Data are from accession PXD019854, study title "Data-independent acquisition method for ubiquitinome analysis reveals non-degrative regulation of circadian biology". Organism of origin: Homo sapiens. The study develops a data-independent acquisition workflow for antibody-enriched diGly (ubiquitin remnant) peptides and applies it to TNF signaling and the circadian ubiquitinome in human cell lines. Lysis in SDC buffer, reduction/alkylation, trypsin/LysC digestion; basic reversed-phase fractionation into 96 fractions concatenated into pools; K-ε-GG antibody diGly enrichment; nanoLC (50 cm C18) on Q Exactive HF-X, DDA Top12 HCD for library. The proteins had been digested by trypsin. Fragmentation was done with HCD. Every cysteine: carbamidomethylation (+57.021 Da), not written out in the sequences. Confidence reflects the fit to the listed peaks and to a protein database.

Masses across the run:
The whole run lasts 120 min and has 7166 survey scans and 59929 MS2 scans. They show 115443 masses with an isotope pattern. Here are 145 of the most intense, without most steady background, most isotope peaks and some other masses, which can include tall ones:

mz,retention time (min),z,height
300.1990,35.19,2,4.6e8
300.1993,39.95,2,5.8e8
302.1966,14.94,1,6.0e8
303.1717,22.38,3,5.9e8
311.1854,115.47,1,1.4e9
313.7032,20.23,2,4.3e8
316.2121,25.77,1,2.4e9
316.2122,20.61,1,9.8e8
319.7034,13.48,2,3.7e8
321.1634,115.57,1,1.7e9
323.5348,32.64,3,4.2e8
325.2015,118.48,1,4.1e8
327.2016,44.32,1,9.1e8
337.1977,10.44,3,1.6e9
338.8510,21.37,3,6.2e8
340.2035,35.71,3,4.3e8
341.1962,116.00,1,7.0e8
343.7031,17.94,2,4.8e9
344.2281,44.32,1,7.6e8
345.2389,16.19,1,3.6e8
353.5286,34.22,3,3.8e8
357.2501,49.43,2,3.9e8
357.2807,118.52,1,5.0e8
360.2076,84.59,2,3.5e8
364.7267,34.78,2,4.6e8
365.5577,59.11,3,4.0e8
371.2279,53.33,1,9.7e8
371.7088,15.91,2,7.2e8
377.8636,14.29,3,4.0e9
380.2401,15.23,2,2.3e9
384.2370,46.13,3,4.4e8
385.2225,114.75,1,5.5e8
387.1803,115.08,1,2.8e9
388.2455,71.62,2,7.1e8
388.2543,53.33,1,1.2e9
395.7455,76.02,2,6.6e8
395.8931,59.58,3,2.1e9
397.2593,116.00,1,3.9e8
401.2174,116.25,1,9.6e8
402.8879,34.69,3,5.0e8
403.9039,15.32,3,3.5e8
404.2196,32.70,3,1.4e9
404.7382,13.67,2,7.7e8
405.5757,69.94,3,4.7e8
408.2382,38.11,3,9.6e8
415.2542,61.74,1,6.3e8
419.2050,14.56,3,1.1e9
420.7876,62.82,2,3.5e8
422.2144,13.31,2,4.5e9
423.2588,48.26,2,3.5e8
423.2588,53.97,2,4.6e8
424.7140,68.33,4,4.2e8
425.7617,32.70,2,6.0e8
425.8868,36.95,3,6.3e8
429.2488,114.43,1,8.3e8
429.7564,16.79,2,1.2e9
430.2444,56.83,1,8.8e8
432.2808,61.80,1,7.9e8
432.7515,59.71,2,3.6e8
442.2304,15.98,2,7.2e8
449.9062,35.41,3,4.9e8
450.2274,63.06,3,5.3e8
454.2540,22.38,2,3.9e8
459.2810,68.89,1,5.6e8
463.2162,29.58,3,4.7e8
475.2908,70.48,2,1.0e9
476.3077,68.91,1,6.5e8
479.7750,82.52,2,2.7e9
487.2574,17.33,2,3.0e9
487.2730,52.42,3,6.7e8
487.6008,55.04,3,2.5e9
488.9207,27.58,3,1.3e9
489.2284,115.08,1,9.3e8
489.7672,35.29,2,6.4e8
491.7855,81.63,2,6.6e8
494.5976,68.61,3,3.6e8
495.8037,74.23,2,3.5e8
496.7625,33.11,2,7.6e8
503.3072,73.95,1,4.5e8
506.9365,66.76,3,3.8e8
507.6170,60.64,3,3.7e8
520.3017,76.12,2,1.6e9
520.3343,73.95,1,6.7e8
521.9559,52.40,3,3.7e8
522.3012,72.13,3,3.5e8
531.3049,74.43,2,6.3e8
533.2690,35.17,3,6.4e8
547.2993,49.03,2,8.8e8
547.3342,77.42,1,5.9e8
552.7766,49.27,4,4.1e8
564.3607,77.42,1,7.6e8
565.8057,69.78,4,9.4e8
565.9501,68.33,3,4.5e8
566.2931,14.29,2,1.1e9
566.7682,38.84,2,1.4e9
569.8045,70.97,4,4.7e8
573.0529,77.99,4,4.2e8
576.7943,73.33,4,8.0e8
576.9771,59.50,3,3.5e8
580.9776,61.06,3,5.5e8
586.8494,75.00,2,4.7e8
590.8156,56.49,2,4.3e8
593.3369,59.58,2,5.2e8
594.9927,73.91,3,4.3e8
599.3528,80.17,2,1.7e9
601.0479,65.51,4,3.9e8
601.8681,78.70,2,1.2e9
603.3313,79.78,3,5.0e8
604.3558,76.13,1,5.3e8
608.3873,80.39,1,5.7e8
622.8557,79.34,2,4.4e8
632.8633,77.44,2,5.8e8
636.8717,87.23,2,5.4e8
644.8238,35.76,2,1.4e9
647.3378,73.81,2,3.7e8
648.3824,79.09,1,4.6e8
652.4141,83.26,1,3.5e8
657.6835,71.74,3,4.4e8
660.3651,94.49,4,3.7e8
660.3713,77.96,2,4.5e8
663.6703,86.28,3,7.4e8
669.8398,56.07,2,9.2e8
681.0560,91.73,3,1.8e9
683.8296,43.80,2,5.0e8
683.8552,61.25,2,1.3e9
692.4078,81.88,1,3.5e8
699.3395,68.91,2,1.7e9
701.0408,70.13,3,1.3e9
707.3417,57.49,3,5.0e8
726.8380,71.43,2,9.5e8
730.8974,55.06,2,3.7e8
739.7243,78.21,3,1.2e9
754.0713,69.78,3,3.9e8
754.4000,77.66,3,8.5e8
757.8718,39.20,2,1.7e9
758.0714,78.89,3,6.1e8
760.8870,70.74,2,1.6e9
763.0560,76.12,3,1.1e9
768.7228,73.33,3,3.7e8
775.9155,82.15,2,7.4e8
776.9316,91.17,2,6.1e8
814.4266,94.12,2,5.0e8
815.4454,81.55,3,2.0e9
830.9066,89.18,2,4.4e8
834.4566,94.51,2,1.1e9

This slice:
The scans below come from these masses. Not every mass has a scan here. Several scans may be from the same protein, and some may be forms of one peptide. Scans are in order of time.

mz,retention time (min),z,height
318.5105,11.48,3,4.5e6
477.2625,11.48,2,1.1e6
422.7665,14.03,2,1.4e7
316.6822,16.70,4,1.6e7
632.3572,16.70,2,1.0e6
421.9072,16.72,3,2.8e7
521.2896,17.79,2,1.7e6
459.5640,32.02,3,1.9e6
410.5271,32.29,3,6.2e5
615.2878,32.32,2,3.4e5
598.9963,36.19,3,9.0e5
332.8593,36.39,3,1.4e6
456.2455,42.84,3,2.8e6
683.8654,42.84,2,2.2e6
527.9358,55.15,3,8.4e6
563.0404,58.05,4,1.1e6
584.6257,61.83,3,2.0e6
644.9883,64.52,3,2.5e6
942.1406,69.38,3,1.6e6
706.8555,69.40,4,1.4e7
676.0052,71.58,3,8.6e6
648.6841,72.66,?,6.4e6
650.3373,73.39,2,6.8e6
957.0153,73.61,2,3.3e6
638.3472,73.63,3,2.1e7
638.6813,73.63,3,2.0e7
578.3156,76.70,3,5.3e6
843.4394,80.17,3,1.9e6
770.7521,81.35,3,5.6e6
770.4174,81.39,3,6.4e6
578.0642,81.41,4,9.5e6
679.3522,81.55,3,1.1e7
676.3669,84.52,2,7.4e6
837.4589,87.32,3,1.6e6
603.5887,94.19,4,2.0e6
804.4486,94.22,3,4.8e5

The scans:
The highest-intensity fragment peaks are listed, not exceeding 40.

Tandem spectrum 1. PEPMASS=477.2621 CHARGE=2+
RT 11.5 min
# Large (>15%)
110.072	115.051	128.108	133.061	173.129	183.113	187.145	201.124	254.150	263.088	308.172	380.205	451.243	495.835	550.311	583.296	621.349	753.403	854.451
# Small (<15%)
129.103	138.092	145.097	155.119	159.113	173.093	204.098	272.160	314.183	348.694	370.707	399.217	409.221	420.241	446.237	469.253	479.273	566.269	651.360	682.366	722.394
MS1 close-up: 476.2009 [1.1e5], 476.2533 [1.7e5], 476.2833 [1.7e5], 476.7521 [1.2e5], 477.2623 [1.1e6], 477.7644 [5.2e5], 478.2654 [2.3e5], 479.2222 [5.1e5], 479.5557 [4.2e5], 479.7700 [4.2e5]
Peak identities: 133.06 (y1), 204.10 (y2), 446.24 (y3), 583.30 (y4), 682.37 (y5), 753.40 (y6), 854.45 (y7), 201.12 (b2), 272.16 (b3), 115.05 (y1-H2O), 566.27 (y4-NH3), 183.11 (b2-H2O), 254.15 (b3-H2O), 173.13 (a2), 145.10 (int. TA-CO), 173.09 (int. TA), 308.17 (int. AVH), 314.18 (int. K[+114.0429]A), 380.21 (int. HK[+114.0429]), 409.22 (int. TAVH), 451.24 (int. HK[+114.0429]A), 479.27 (int. VHK[+114.0429]), 550.31 (int. AVHK[+114.0429]), 110.07 (H immonium)
Matches:
1) VTAVHK[+114.0429]AN: near certain
Protein: Isocitrate dehydrogenase [NAD] subunit alpha, mitochondrial (IDH3A, P50213) (or a close relative)

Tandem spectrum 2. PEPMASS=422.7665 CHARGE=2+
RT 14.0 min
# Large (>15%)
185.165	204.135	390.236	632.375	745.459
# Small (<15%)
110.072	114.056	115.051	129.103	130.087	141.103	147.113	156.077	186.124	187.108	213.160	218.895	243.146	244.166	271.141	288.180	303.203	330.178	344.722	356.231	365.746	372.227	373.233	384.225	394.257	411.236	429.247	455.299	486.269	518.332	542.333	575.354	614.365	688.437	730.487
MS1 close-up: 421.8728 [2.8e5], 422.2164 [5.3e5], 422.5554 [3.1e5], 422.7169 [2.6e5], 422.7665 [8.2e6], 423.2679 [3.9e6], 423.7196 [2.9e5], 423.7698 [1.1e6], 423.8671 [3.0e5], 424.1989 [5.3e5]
Peak identities: 147.11 (y1), 204.14 (y2), 303.20 (y3), 390.24 (y4), 632.38 (y5), 745.46 (y6), 373.23 (y6++), 213.16 (b2), 455.30 (b3), 542.33 (b4), 129.10 (y1-H2O), 130.09 (y1-NH3), 186.12 (y2-H2O), 187.11 (y2-NH3), 372.23 (y4-H2O), 614.37 (y5-H2O), 185.17 (a2), 330.18 (int. K[+114.0429]S), 356.23 (int. IK[+114.0429]), 411.24 (int. K[+114.0429]SV-H2O), 429.25 (int. K[+114.0429]SV), 486.27 (int. K[+114.0429]SVG)
Matches:
1) VIK[+114.0429]SVGK: near certain
Protein: DNA damage-binding protein 1 (DDB1, Q16531)

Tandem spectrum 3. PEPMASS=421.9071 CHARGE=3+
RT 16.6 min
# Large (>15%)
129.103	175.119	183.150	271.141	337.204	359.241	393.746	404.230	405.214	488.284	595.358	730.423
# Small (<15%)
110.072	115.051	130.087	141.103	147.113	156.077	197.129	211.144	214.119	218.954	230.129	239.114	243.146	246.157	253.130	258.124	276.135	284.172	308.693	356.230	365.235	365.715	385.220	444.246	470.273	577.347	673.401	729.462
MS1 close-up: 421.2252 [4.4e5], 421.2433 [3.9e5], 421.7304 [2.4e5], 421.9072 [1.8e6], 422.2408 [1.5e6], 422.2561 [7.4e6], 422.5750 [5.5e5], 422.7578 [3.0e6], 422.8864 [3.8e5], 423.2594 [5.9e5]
Peak identities: 147.11 (y1), 284.17 (y2), 385.22 (y3), 595.36 (y5), 211.14 (b2), 129.10 (y1-H2O), 130.09 (y1-NH3), 577.35 (y5-H2O), 183.15 (a2), 110.07 (H immonium)
Matches:
1) PLSEK[+114.0429]PITHK: very likely
Protein: Solute carrier family 12 member 2 (SLC12A2, P55011)

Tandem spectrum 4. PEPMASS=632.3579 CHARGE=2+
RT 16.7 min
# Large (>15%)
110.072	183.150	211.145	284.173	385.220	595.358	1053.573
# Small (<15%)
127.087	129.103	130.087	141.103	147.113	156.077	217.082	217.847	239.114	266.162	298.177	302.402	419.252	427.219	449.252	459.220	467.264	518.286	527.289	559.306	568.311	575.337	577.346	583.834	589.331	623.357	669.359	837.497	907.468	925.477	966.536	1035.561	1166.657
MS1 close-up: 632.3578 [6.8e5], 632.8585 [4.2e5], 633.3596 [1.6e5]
The same neutral mass as scan 3, in a different charge state and at about the same time. The peaks in common include scan 3's b2, y1, y2, y3 and y5.
Peak identities: 147.11 (y1), 284.17 (y2), 385.22 (y3), 595.36 (y5), 837.50 (y6), 419.25 (y6++), 966.54 (y7), 1053.57 (y8), 527.29 (y8++), 1166.66 (y9), 583.83 (y9++), 211.15 (b2), 298.18 (b3), 427.22 (b4), 669.36 (b5), 559.31 (b9++), 129.10 (y1-H2O), 130.09 (y1-NH3), 266.16 (y2-H2O), 577.35 (y5-H2O), 1035.56 (y8-H2O), 518.29 (y8-H2O++), 183.15 (a2), 623.36 (p-H2O++), 217.08 (int. SE), 239.11 (int. TH), 449.25 (int. PITH), 459.22 (int. SEK[+114.0429]), 110.07 (H immonium)
Matches:
1) PLSEK[+114.0429]PITHK: near certain
Protein: Solute carrier family 12 member 2 (SLC12A2, P55011)

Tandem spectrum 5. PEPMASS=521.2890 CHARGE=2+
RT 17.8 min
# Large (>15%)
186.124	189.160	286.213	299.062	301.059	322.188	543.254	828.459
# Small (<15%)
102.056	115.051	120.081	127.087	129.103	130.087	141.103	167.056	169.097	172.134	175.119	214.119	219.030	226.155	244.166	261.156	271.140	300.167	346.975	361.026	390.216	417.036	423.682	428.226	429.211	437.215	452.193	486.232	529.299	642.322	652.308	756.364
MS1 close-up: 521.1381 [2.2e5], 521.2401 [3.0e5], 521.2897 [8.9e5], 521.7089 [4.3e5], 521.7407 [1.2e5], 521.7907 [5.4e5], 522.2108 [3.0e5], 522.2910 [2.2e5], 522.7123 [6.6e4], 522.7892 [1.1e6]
Peak identities: no ion series assigned
Matches: unassigned

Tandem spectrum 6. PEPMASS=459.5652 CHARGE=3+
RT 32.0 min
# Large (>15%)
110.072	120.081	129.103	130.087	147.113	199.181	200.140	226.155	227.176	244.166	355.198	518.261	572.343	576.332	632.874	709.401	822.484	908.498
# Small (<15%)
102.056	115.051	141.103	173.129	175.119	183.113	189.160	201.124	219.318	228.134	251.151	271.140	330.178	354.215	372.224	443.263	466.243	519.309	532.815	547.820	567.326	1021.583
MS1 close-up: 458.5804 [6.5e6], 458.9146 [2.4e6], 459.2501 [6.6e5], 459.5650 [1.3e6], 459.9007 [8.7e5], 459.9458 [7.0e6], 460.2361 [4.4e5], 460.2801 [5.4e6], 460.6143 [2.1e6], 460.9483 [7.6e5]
Peak identities: 147.11 (y1), 518.26 (y8++), 228.13 (b2), 129.10 (y1-H2O), 130.09 (y1-NH3), 200.14 (a2), 102.06 (E immonium), 120.08 (F immonium)
Matches:
1) NINPEK[+114.0429]DASFK: likely
Protein: ELMO domain-containing protein 2 (ELMOD2, Q8IZ81), if the peptide is right

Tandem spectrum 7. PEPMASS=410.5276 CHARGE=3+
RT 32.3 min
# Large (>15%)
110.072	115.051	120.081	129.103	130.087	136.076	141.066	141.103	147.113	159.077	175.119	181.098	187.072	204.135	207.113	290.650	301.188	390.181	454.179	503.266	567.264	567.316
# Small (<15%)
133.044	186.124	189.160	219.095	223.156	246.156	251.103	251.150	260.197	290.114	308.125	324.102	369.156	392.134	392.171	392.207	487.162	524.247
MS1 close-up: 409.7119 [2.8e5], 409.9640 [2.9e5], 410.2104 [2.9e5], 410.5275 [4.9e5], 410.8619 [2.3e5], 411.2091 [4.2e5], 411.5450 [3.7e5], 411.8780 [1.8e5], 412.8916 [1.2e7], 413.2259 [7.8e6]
Peak identities: 147.11 (y1), 454.18 (y3), 567.26 (y4), 187.07 (b2), 129.10 (y1-H2O), 130.09 (y1-NH3), 390.18 (y3-CH4SO), 503.27 (y4-CH4SO), 159.08 (a2), 120.08 (F immonium), 133.04 (C(cam) immonium)
Matches:
1) DASFK[+114.0429]ICM[+15.9949]K: near certain
Protein: ELMO domain-containing protein 2 (ELMOD2, Q8IZ81)

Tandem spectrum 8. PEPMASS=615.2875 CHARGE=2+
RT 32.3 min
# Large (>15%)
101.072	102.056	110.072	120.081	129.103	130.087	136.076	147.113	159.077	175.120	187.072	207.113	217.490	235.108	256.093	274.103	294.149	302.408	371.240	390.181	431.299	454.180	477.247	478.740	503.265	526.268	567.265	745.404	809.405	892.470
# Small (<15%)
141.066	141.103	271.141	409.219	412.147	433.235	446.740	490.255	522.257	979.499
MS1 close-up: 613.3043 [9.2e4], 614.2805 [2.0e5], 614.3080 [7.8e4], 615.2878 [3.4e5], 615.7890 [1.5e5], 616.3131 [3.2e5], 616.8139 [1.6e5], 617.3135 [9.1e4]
Same neutral mass as scan 7, in a different charge state and at about the same time. Recurring here: scan 7's b2, y1, y3 and y4.
Peak identities: 147.11 (y1), 294.15 (y2), 454.18 (y3), 567.27 (y4), 809.41 (y5), 478.74 (y6++), 522.26 (y7++), 187.07 (b2), 274.10 (b3), 129.10 (y1-H2O), 130.09 (y1-NH3), 390.18 (y3-CH4SO), 503.27 (y4-CH4SO), 745.40 (y5-CH4SO), 892.47 (y6-CH4SO), 446.74 (y6-CH4SO++), 979.50 (y7-CH4SO), 490.26 (y7-CH4SO++), 256.09 (b3-H2O), 159.08 (a2), 207.11 (int. SF-CO), 235.11 (int. SF), 477.25 (int. SFK[+114.0429]), 120.08 (F immonium)
Matches:
1) DASFK[+114.0429]ICM[+15.9949]K: near certain
Protein: ELMO domain-containing protein 2 (ELMOD2, Q8IZ81)

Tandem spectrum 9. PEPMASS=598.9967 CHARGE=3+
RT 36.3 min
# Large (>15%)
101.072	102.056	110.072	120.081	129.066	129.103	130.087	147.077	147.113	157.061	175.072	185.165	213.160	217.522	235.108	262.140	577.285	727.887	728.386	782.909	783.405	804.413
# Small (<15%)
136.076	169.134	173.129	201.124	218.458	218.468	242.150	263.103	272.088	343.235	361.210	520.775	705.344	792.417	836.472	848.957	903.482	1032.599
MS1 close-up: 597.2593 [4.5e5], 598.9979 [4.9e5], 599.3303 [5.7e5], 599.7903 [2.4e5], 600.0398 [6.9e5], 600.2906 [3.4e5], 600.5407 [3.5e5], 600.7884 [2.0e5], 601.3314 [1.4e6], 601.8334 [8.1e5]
Peak identities: 147.11 (y1), 262.14 (y2), 361.21 (y3), 577.29 (y5), 705.34 (y6), 804.41 (y7), 903.48 (y8), 520.78 (y9++), 727.89 (y12++), 213.16 (b2), 129.10 (y1-H2O), 130.09 (y1-NH3), 782.91 (y13-H2O++), 783.41 (y13-NH3++), 185.17 (a2), 242.15 (int. LQ), 101.07 (Q immonium), 102.06 (E immonium), 110.07 (H immonium), 728.39 (y12++ M+1)
Matches:
1) VLQK[+114.0429]ATHVVQSEVDK: near certain
Protein: ELMO domain-containing protein 2 (ELMOD2, Q8IZ81)

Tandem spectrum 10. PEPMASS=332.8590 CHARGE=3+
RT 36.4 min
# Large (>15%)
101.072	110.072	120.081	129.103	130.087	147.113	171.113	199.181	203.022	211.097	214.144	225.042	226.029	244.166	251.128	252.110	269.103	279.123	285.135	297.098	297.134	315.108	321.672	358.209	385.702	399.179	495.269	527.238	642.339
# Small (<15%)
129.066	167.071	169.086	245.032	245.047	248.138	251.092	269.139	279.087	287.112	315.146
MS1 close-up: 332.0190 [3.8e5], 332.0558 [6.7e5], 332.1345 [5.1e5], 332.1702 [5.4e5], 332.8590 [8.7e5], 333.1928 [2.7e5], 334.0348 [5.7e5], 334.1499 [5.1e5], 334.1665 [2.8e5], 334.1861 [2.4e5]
Peak identities: 147.11 (y1), 244.17 (y2), 358.21 (y3), 495.27 (y4), 248.14 (y4++), 642.34 (y5), 321.67 (y5++), 385.70 (y7++), 129.10 (y1-H2O), 130.09 (y1-NH3), 199.18 (a2), 399.18 (int. FHN), 110.07 (H immonium), 120.08 (F immonium)
Matches:
1) LLGAFHNPK: near certain
Protein: Isocitrate dehydrogenase [NAD] subunit alpha, mitochondrial (IDH3A, P50213)

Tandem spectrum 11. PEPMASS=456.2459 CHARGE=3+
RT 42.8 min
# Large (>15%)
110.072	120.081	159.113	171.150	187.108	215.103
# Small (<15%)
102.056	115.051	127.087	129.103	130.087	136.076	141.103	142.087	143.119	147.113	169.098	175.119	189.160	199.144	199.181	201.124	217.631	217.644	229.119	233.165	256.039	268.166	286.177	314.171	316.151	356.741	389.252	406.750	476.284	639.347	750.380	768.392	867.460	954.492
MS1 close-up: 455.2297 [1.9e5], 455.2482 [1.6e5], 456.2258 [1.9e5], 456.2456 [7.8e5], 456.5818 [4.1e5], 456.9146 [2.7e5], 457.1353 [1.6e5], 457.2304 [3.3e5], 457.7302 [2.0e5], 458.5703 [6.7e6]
Peak identities: 147.11 (y1), 389.25 (y2), 476.28 (y3), 639.35 (y4), 768.39 (y5), 867.46 (y6), 954.49 (y7), 215.10 (b2), 314.17 (b3), 129.10 (y1-H2O), 130.09 (y1-NH3), 750.38 (y5-H2O), 187.11 (a2), 286.18 (a3), 171.15 (int. VV-CO), 199.14 (int. VV), 201.12 (int. VE-CO), 229.12 (int. VE), 316.15 (int. SVE), 102.06 (E immonium), 136.08 (Y immonium)
Matches:
1) DVVVSVEYSK[+114.0429]K: near certain
Protein: Solute carrier family 12 member 2 (SLC12A2, P55011)

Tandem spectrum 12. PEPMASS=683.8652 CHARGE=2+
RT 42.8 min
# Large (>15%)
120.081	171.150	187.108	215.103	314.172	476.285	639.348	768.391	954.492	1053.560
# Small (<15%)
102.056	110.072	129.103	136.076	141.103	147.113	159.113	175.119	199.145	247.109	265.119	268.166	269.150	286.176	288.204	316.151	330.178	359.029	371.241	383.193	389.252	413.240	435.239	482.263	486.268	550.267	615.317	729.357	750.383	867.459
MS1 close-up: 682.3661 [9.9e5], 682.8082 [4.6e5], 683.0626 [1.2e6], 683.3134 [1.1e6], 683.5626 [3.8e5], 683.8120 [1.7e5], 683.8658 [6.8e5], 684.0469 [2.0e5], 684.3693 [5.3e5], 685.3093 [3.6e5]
Same neutral mass as scan 11, in a different charge state and at about the same time. Recurring here: scan 11's b3, y1, y2, y3, y4, y5, y6 and y7.
Peak identities: 147.11 (y1), 389.25 (y2), 476.29 (y3), 639.35 (y4), 768.39 (y5), 867.46 (y6), 954.49 (y7), 1053.56 (y8), 215.10 (b2), 314.17 (b3), 413.24 (b4), 129.10 (y1-H2O), 371.24 (y2-H2O), 750.38 (y5-H2O), 482.26 (b5-H2O), 187.11 (a2), 286.18 (a3), 171.15 (int. VV-CO), 199.15 (int. VV), 316.15 (int. SVE), 330.18 (int. SK[+114.0429]), 102.06 (E immonium), 136.08 (Y immonium)
Matches:
1) DVVVSVEYSK[+114.0429]K: near certain
Protein: Solute carrier family 12 member 2 (SLC12A2, P55011)

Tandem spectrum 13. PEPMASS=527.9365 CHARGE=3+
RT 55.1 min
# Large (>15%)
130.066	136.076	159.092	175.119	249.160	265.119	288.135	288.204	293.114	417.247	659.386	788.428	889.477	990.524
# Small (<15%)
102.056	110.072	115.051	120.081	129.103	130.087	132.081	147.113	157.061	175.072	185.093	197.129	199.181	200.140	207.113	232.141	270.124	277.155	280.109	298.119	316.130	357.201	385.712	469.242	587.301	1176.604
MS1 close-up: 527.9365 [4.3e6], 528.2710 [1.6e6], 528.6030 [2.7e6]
Peak identities: 175.12 (y1), 288.20 (y2), 417.25 (y3), 659.39 (y4), 788.43 (y5), 889.48 (y6), 990.52 (y7), 1176.60 (y8), 277.16 (b2), 385.71 (y5-H2O++), 249.16 (a2), 265.12 (int. YE-CO), 270.12 (int. WT-H2O), 288.14 (int. WT), 293.11 (int. YE), 298.12 (int. EW-H2O), 316.13 (int. EW), 102.06 (E immonium), 136.08 (Y immonium), 159.09 (W immonium)
Matches:
1) LYEWTTEK[+114.0429]ELR: near certain
Protein: DNA damage-binding protein 1 (DDB1, Q16531)

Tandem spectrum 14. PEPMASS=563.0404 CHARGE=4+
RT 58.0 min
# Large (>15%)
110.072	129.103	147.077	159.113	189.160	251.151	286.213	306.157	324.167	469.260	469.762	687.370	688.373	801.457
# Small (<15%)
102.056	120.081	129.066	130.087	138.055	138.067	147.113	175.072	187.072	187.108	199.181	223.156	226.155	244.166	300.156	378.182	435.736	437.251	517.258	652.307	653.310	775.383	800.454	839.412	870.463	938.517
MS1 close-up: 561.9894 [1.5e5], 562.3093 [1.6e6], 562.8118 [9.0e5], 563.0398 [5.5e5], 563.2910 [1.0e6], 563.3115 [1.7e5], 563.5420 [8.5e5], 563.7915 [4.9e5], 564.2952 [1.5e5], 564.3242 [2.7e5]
Peak identities: 147.11 (y1), 378.18 (y3), 870.46 (y6), 435.74 (y6++), 775.38 (y12++), 517.26 (y12+++), 175.07 (b2), 129.10 (y1-H2O), 130.09 (y1-NH3), 147.08 (a2), 102.06 (E immonium), 110.07 (H immonium)
Matches:
1) SSDALLLHENDAIHK[+114.0429]ICAK: very likely
Protein: Tubulin delta chain (TUBD1, Q9UJT1)

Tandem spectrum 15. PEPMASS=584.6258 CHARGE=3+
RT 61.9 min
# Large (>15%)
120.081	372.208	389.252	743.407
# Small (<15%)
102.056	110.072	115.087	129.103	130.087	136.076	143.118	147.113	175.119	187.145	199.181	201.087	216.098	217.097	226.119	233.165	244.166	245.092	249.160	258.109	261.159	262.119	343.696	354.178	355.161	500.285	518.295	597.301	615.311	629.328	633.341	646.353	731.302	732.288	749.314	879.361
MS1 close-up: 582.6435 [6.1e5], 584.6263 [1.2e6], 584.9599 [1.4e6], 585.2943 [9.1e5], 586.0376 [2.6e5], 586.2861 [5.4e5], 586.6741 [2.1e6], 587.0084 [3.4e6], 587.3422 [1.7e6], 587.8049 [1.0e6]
Peak identities: 147.11 (y1), 389.25 (y2), 518.30 (y3), 646.35 (y4), 743.41 (y5), 372.21 (y5++), 262.12 (b2), 749.31 (b7), 129.10 (y1-H2O), 130.09 (y1-NH3), 500.29 (y3-H2O), 629.33 (y4-NH3), 245.09 (b2-NH3), 731.30 (b7-H2O), 732.29 (b7-NH3), 879.36 (b8-NH3), 201.09 (int. AE), 216.10 (int. NT), 226.12 (int. PQ), 233.17 (int. FI-CO), 258.11 (int. QE), 261.16 (int. FI), 355.16 (int. PQE), 597.30 (int. PQEK[+114.0429]), 102.06 (E immonium), 120.08 (F immonium)
Matches:
1) FNTDAAEFIPQEK[+114.0429]K: near certain
Protein: Transcriptional repressor NF-X1 (NFX1, Q12986)

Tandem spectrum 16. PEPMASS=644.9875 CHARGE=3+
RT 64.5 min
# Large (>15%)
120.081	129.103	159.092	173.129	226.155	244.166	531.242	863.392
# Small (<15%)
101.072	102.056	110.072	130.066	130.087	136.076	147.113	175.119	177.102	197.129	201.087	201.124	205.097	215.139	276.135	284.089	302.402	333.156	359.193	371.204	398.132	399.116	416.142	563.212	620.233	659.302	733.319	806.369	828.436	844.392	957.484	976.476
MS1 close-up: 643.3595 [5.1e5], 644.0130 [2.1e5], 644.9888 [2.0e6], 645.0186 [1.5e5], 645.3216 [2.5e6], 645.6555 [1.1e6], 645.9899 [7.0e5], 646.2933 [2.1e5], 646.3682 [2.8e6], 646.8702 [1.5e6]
Peak identities: 147.11 (y1), 244.17 (y2), 359.19 (y3), 531.24 (y5), 659.30 (y6), 806.37 (y7), 863.39 (y8), 976.48 (y9), 201.12 (b2), 828.44 (b6), 957.48 (b7), 129.10 (y1-H2O), 130.09 (y1-NH3), 226.16 (y2-H2O), 173.13 (a2), 177.10 (int. GF-CO), 201.09 (int. AE), 205.10 (int. GF), 276.14 (int. FQ), 333.16 (int. GFQ), 371.20 (int. K[+114.0429]Q), 416.14 (int. QGDD), 101.07 (Q immonium), 102.06 (E immonium), 120.08 (F immonium), 159.09 (W immonium)
Matches:
1) ISK[+114.0429]QWAEIGFQGDDPK: near certain
Protein: ELMO domain-containing protein 2 (ELMOD2, Q8IZ81)

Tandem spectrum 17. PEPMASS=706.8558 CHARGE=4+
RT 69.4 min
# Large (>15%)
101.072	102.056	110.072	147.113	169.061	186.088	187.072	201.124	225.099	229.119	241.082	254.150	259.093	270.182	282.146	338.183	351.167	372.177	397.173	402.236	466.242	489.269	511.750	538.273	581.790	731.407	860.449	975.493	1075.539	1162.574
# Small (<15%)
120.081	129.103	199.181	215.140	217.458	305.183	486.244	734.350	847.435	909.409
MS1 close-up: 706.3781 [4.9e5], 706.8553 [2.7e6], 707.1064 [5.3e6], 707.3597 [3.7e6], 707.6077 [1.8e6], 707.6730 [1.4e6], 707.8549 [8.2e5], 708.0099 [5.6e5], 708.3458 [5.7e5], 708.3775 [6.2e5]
Peak identities: 147.11 (y1), 305.18 (y3), 402.24 (y4), 489.27 (y5), 731.41 (y6), 860.45 (y7), 1075.54 (y9), 538.27 (y9++), 1162.57 (y10), 581.79 (y10++), 187.07 (b2), 129.10 (y1-H2O), 486.24 (y8-NH3++), 169.06 (b2-H2O), 282.15 (b3-H2O), 397.17 (b4-H2O), 734.35 (b7-H2O), 847.44 (b8-H2O), 975.49 (b9-H2O), 102.06 (a1), 186.09 (int. QG), 201.12 (int. IS), 225.10 (int. SH), 229.12 (int. LD), 241.08 (int. EE-H2O), 259.09 (int. EE), 338.18 (int. ISH), 372.18 (int. EEL), 466.24 (int. SHLQ), 101.07 (Q immonium), 110.07 (H immonium)
Matches:
1) EGLDISHLQGQEELLSSQEK[+114.0429]SPGTK: very likely
Protein: Solute carrier family 12 member 2 (SLC12A2, P55011)

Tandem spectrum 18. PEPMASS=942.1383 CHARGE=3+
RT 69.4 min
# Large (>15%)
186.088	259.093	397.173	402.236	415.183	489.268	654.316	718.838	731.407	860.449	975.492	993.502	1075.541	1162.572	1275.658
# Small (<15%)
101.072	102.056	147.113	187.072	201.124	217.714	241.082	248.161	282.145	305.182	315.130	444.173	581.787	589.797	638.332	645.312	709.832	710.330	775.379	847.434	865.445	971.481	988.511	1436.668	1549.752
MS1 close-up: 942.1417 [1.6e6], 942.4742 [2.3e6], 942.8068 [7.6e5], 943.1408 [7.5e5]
The same neutral mass as scan 17, in a different charge state and at about the same time. Recurring here: scan 17's y3, y4, y5, y6, y7, y9, y10 and y10++.
Peak identities: 147.11 (y1), 248.16 (y2), 305.18 (y3), 402.24 (y4), 489.27 (y5), 731.41 (y6), 860.45 (y7), 988.51 (y8), 1075.54 (y9), 1162.57 (y10), 581.79 (y10++), 1275.66 (y11), 638.33 (y11++), 187.07 (b2), 415.18 (b4), 865.45 (b8), 993.50 (b9), 589.80 (b11++), 654.32 (b12++), 1436.67 (b13), 718.84 (b13++), 1549.75 (b14), 775.38 (b14++), 971.48 (y8-NH3), 282.15 (b3-H2O), 397.17 (b4-H2O), 847.43 (b8-H2O), 975.49 (b9-H2O), 645.31 (b12-H2O++), 709.83 (b13-H2O++), 710.33 (b13-NH3++), 102.06 (a1), 186.09 (int. QG), 201.12 (int. IS), 241.08 (int. EE-H2O), 259.09 (int. EE), 315.13 (int. GQE), 444.17 (int. GQEE), 101.07 (Q immonium)
Matches:
1) EGLDISHLQGQEELLSSQEK[+114.0429]SPGTK: near certain
Protein: Solute carrier family 12 member 2 (SLC12A2, P55011)

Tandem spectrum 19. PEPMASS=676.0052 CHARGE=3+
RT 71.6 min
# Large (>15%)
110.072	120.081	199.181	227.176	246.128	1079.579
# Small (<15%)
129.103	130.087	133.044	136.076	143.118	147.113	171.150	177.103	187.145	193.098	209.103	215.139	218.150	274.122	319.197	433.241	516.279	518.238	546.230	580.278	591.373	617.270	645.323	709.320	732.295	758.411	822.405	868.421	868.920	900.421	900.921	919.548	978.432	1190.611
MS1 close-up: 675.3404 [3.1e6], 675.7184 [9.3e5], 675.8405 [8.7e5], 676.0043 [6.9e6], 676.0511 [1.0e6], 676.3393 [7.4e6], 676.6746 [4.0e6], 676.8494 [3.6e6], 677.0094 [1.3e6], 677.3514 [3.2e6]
Peak identities: 147.11 (y1), 218.15 (y2), 319.20 (y3), 433.24 (y4), 580.28 (y5), 709.32 (y6), 822.41 (y7), 900.42 (y16++), 227.18 (b2), 129.10 (y1-H2O), 130.09 (y1-NH3), 645.32 (y6-CH4SO), 758.41 (y7-CH4SO), 1190.61 (y11-CH4SO), 868.42 (y16-CH4SO++), 516.28 (b5-H2O), 199.18 (a2), 209.10 (int. HA), 110.07 (H immonium), 120.08 (F immonium), 136.08 (Y immonium), 868.92 (y16-CH4SO++ M+1), 900.92 (y16++ M+1)
Matches:
1) LLGYSTHADFVLEM[+15.9949]NTAK: very likely
Protein: Neurolysin, mitochondrial (NLN, Q9BYT8)

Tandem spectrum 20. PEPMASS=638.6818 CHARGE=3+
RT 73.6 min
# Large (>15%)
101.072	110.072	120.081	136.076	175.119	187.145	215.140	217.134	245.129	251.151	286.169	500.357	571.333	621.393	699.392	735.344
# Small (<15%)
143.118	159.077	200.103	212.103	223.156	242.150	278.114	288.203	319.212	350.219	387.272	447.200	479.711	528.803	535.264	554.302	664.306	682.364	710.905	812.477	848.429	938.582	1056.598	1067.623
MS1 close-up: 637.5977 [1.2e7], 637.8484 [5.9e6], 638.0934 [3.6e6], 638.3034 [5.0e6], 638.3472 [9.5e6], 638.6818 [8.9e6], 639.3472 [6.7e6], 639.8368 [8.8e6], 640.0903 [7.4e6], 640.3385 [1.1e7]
Peak identities: 175.12 (y1), 571.33 (y4), 286.17 (y4++), 699.39 (y5), 812.48 (y6), 1056.60 (y8), 528.80 (y8++), 159.08 (b2), 682.36 (y5-NH3), 212.10 (b3-H2O), 101.07 (Q immonium), 120.08 (F immonium)
Matches:
1) ASAQTLLGDPFLQPGK[+114.0429]R with an M+1 precursor: very likely
Protein: Mitogen-activated protein kinase kinase kinase 6 (MAP3K6, O95382)

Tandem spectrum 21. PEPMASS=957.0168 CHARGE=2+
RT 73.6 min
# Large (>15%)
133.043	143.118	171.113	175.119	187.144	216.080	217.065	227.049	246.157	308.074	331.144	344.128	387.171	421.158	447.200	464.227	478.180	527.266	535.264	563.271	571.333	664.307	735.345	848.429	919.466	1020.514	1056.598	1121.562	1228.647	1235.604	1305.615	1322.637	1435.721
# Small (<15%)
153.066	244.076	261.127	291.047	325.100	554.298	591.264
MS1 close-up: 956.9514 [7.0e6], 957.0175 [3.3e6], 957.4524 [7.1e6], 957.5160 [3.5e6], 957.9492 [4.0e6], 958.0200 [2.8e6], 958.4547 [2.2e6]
Peak identities: 175.12 (y1), 571.33 (y4), 1056.60 (y8), 1228.65 (y10), 554.30 (b6-H2O)
Matches:
1) ASAQTLLGDPFLQPGK[+114.0429]R: very likely
Protein: Mitogen-activated protein kinase kinase kinase 6 (MAP3K6, O95382)

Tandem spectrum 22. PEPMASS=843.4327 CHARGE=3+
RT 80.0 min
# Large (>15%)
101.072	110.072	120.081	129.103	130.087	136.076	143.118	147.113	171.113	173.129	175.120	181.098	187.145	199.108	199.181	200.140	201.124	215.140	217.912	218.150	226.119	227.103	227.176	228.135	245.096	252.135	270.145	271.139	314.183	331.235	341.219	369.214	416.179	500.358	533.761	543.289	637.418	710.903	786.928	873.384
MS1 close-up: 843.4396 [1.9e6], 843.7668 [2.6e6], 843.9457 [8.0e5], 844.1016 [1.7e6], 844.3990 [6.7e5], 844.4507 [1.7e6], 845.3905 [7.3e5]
Peak identities: 147.11 (y1), 218.15 (y2), 331.24 (y3), 199.11 (b2), 270.15 (b3), 369.21 (b4), 129.10 (y1-H2O), 130.09 (y1-NH3), 200.14 (y2-H2O), 201.12 (y2-NH3), 181.10 (b2-H2O), 252.14 (b3-H2O), 171.11 (a2), 341.22 (a4), 199.18 (int. LL-CO), 227.18 (int. LL), 228.14 (int. LN), 271.14 (int. VNG), 110.07 (H immonium), 120.08 (F immonium)
Matches:
1) PTAVNGCVTGHFTSAEDLNLLIAK: very likely
Protein: DNA damage-binding protein 1 (DDB1, Q16531)

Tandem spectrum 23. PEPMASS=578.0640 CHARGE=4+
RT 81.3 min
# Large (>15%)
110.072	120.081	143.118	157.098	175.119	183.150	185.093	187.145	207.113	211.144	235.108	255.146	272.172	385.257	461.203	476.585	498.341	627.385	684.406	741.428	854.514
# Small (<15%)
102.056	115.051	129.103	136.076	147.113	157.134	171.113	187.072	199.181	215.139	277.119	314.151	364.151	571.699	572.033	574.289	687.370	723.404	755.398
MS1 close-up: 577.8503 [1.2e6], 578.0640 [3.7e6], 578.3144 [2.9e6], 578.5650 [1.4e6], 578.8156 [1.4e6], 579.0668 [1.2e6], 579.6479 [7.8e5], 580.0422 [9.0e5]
Peak identities: 175.12 (y1), 272.17 (y2), 385.26 (y3), 498.34 (y4), 627.39 (y5), 684.41 (y6), 741.43 (y7), 854.51 (y8), 755.40 (y12++), 211.14 (b2), 574.29 (b5), 687.37 (b6), 255.15 (y2-NH3), 723.40 (y12-CH4SO++), 183.15 (a2), 115.05 (int. GG), 143.12 (int. LG-CO), 157.10 (int. PS-CO), 171.11 (int. LG), 185.09 (int. PS), 187.07 (int. GE), 207.11 (int. SF-CO), 235.11 (int. SF), 277.12 (int. FE), 364.15 (int. SFE), 461.20 (int. PSFE), 102.06 (E immonium), 110.07 (H immonium), 120.08 (F immonium)
Matches:
1) LPSFELLHK[+114.0429]EM[+15.9949]LGGEIIPR: near certain
Protein: DNA damage-binding protein 1 (DDB1, Q16531)

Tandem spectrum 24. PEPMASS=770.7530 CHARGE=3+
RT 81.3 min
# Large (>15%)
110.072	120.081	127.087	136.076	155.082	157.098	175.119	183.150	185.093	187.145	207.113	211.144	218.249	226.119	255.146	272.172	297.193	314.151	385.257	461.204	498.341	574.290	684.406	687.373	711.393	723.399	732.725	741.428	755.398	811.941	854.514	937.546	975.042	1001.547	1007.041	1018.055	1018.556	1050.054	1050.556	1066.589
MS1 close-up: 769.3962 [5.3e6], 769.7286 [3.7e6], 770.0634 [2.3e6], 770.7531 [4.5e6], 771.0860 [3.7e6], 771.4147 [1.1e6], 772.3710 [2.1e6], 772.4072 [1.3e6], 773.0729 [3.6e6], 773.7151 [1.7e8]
Peak identities: 175.12 (y1), 272.17 (y2), 385.26 (y3), 498.34 (y4), 684.41 (y6), 741.43 (y7), 854.51 (y8), 1001.55 (y9), 755.40 (y12++), 811.94 (y13++), 1050.05 (y17++), 732.73 (y18+++), 211.14 (b2), 574.29 (b5), 687.37 (b6), 255.15 (y2-NH3), 937.55 (y9-CH4SO), 1066.59 (y10-CH4SO), 723.40 (y12-CH4SO++), 1018.06 (y17-CH4SO++), 183.15 (a2), 157.10 (int. PS-CO), 185.09 (int. PS), 461.20 (int. PSFE), 110.07 (H immonium), 120.08 (F immonium), 1018.56 (y17-CH4SO++ M+1), 1050.56 (y17++ M+1)
Matches:
1) LPSFELLHK[+114.0429]EM[+15.9949]LGGEIIPR with an M+1 precursor: near certain
Protein: DNA damage-binding protein 1 (DDB1, Q16531)

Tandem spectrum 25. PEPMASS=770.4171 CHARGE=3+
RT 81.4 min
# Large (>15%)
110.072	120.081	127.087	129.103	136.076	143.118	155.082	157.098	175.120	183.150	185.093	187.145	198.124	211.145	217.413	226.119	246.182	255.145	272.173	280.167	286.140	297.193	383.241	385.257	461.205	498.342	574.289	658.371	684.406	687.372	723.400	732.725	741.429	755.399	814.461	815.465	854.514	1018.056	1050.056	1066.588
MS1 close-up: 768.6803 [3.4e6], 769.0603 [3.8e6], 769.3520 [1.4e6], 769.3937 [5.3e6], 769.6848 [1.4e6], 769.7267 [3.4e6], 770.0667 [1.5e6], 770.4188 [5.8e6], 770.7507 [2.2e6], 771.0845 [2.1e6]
Same neutral mass as scan 23, in a different charge state and at about the same time. Shared peaks include scan 23's y1, y2, y3, y4, y6, y7, y8 and y12++.
Peak identities: 175.12 (y1), 272.17 (y2), 385.26 (y3), 498.34 (y4), 684.41 (y6), 741.43 (y7), 854.51 (y8), 755.40 (y12++), 1050.06 (y17++), 732.73 (y18+++), 211.15 (b2), 574.29 (b5), 687.37 (b6), 255.15 (y2-NH3), 1066.59 (y10-CH4SO), 723.40 (y12-CH4SO++), 1018.06 (y17-CH4SO++), 280.17 (b3-H2O), 183.15 (a2), 157.10 (int. PS-CO), 185.09 (int. PS), 461.21 (int. PSFE), 110.07 (H immonium), 120.08 (F immonium)
Matches:
1) LPSFELLHK[+114.0429]EM[+15.9949]LGGEIIPR: near certain
Protein: DNA damage-binding protein 1 (DDB1, Q16531)

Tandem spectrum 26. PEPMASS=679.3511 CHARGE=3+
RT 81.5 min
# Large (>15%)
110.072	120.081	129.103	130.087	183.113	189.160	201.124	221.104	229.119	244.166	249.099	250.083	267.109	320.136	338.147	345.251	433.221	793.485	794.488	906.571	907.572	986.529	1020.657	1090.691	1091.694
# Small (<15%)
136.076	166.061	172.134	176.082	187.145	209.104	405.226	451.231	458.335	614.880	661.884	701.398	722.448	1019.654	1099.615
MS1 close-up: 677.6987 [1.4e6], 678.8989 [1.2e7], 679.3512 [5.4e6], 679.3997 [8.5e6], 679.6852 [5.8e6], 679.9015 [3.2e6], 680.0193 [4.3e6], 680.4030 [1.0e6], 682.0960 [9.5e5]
Peak identities: 244.17 (y2), 701.40 (y5), 986.53 (y8), 1099.62 (y9), 229.12 (b2), 129.10 (y1-H2O), 130.09 (y1-NH3), 201.12 (a2), 120.08 (F immonium)
Matches:
1) IDFSDIM[+15.9949]VLGDINTK[+114.0429]PK: very likely
Protein: Solute carrier family 12 member 2 (SLC12A2, P55011)

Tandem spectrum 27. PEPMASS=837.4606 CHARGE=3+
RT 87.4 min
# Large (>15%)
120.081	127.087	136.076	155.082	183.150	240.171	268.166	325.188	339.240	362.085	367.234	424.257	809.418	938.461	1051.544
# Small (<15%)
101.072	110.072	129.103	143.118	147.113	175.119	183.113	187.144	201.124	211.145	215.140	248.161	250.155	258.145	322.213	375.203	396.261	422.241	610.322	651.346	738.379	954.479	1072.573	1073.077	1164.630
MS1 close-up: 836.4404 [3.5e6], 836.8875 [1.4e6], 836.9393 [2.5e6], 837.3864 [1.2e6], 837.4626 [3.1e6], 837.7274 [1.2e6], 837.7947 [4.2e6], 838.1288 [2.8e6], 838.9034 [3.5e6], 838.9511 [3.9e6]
Peak identities: 147.11 (y1), 422.24 (y3), 651.35 (y5), 738.38 (y6), 809.42 (y7), 938.46 (y8), 1051.54 (y9), 1164.63 (y10), 1072.57 (y18++), 155.08 (b2), 268.17 (b3), 367.23 (b4), 129.10 (y1-H2O), 258.15 (y2-NH3), 250.16 (b3-H2O), 127.09 (a2), 240.17 (a3), 339.24 (a4), 183.15 (int. PI-CO), 211.15 (int. PI), 325.19 (int. PLN), 424.26 (int. VPLN), 610.32 (int. PLNVAD), 101.07 (Q immonium), 120.08 (F immonium), 1073.08 (y18++ M+1)
Matches:
1) GPIVPLNVADQK[+114.0429]LLEASTQFQK: near certain
Protein: Solute carrier family 12 member 2 (SLC12A2, P55011)

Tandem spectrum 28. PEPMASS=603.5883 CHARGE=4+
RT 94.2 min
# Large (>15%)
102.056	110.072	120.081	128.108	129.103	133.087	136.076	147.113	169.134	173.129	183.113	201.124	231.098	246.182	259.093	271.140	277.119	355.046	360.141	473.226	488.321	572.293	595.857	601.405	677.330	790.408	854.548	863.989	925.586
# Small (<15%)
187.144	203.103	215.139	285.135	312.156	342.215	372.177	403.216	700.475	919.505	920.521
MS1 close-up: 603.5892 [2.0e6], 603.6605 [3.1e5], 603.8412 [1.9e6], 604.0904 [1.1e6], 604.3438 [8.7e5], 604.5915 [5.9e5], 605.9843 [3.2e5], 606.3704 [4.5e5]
Peak identities: 147.11 (y1), 246.18 (y2), 488.32 (y3), 601.41 (y4), 700.48 (y5), 854.55 (y7), 925.59 (y8), 595.86 (y10++), 863.99 (y14++), 201.12 (b2), 572.29 (b5), 129.10 (y1-H2O), 183.11 (b2-H2O), 312.16 (b3-H2O), 173.13 (a2), 203.10 (int. TE-CO), 231.10 (int. TE), 259.09 (int. EE), 277.12 (int. FE), 285.14 (int. FH), 342.22 (int. K[+114.0429]V), 360.14 (int. TEE), 372.18 (int. EEL), 473.23 (int. TEEL), 102.06 (E immonium), 110.07 (H immonium), 120.08 (F immonium)
Matches:
1) VTEELLFELFHQAGPVIK[+114.0429]VK: near certain
Protein: RNA-binding protein 7 (RBM7, Q9Y580)

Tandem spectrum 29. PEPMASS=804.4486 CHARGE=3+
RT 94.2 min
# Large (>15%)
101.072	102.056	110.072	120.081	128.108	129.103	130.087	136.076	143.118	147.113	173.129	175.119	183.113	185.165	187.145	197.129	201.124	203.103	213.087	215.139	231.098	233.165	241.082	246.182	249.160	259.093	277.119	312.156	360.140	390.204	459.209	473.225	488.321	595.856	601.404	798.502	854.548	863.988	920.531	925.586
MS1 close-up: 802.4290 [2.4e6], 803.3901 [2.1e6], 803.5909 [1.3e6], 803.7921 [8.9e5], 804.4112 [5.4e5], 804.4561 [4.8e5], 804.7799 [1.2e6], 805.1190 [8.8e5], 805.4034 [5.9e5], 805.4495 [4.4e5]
The same neutral mass as scan 28, at another charge and at about the same time. Shared peaks include that scan's y1, y2, y3, y4, y7, y8, y10++ and y14++.
Peak identities: 147.11 (y1), 246.18 (y2), 488.32 (y3), 601.40 (y4), 854.55 (y7), 925.59 (y8), 595.86 (y10++), 863.99 (y14++), 920.53 (y15++), 201.12 (b2), 459.21 (b4), 129.10 (y1-H2O), 130.09 (y1-NH3), 183.11 (b2-H2O), 312.16 (b3-H2O), 173.13 (a2), 197.13 (int. PV), 203.10 (int. TE-CO), 213.09 (int. TE-H2O), 231.10 (int. TE), 241.08 (int. EE-H2O), 259.09 (int. EE), 277.12 (int. FE), 360.14 (int. TEE), 390.20 (int. LFE), 473.23 (int. TEEL), 101.07 (Q immonium), 102.06 (E immonium), 110.07 (H immonium), 120.08 (F immonium)
Matches:
1) VTEELLFELFHQAGPVIK[+114.0429]VK: near certain
Protein: RNA-binding protein 7 (RBM7, Q9Y580)

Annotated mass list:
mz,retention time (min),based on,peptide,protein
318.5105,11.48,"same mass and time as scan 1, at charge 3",VTAVHK[+114.0429]AN,IDH3A (or a close relative)
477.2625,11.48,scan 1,VTAVHK[+114.0429]AN,IDH3A (or a close relative)
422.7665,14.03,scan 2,VIK[+114.0429]SVGK,DDB1
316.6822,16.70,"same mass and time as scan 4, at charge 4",PLSEK[+114.0429]PITHK,SLC12A2
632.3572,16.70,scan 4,PLSEK[+114.0429]PITHK,SLC12A2
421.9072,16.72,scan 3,PLSEK[+114.0429]PITHK,SLC12A2
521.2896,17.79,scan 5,not assigned,-
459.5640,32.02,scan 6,NINPEK[+114.0429]DASFK (uncertain),"ELMOD2, if the peptide is right"
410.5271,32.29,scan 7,DASFK[+114.0429]ICM[+15.9949]K,ELMOD2
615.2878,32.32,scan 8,DASFK[+114.0429]ICM[+15.9949]K,ELMOD2
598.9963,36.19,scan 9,VLQK[+114.0429]ATHVVQSEVDK,ELMOD2
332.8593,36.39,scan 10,LLGAFHNPK,IDH3A
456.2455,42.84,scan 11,DVVVSVEYSK[+114.0429]K,SLC12A2
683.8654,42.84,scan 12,DVVVSVEYSK[+114.0429]K,SLC12A2
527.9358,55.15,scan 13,LYEWTTEK[+114.0429]ELR,DDB1
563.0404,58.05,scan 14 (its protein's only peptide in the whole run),SSDALLLHENDAIHK[+114.0429]ICAK,TUBD1 (rests on one peptide)
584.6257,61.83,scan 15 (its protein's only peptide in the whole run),FNTDAAEFIPQEK[+114.0429]K,NFX1 (rests on one peptide)
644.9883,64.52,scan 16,ISK[+114.0429]QWAEIGFQGDDPK,ELMOD2
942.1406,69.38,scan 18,EGLDISHLQGQEELLSSQEK[+114.0429]SPGTK,SLC12A2
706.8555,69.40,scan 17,EGLDISHLQGQEELLSSQEK[+114.0429]SPGTK,SLC12A2
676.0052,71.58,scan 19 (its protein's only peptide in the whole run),LLGYSTHADFVLEM[+15.9949]NTAK,NLN (rests on one peptide)
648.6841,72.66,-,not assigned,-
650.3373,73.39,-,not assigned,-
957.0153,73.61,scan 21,ASAQTLLGDPFLQPGK[+114.0429]R,MAP3K6
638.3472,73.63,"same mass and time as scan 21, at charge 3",ASAQTLLGDPFLQPGK[+114.0429]R,MAP3K6
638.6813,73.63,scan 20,ASAQTLLGDPFLQPGK[+114.0429]R with an M+1 precursor,MAP3K6
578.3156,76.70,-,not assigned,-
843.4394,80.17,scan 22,PTAVNGCVTGHFTSAEDLNLLIAK,DDB1
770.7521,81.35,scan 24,LPSFELLHK[+114.0429]EM[+15.9949]LGGEIIPR with an M+1 precursor,DDB1
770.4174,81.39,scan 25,LPSFELLHK[+114.0429]EM[+15.9949]LGGEIIPR,DDB1
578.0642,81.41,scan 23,LPSFELLHK[+114.0429]EM[+15.9949]LGGEIIPR,DDB1
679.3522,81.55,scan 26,IDFSDIM[+15.9949]VLGDINTK[+114.0429]PK,SLC12A2
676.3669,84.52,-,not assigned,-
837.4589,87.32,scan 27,GPIVPLNVADQK[+114.0429]LLEASTQFQK,SLC12A2
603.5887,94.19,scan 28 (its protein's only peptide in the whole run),VTEELLFELFHQAGPVIK[+114.0429]VK,RBM7 (rests on one peptide)
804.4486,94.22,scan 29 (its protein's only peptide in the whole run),VTEELLFELFHQAGPVIK[+114.0429]VK,RBM7 (rests on one peptide)

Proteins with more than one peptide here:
- Scans 1 and 10: 2 peptides of Isocitrate dehydrogenase [NAD] subunit alpha, mitochondrial (IDH3A, P50213). These scans cover residues 13-21 and 195-202 of its 366 residues. 1 of the peptides could also come from a close relative.
- Scans 2, 13, 22, 23, 24 and 25: 4 peptides of DNA damage-binding protein 1 (DDB1, Q16531). These scans cover residues 12-35, 571-589, 890-900 and 1061-1067 of its 1140 residues.
- Scans 3, 4, 11, 12, 17, 18, 26 and 27: 5 peptides of Solute carrier family 12 member 2 (SLC12A2, P55011). These scans cover residues 924-959, 967-976, 996-1017 and 1081-1097 of its 1212 residues.
- Scans 7, 8, 9 and 16: 3 peptides of ELMO domain-containing protein 2 (ELMOD2, Q8IZ81). These scans cover residues 58-72, 88-96 and 148-163 of its 293 residues. Scan 6 may belong here too.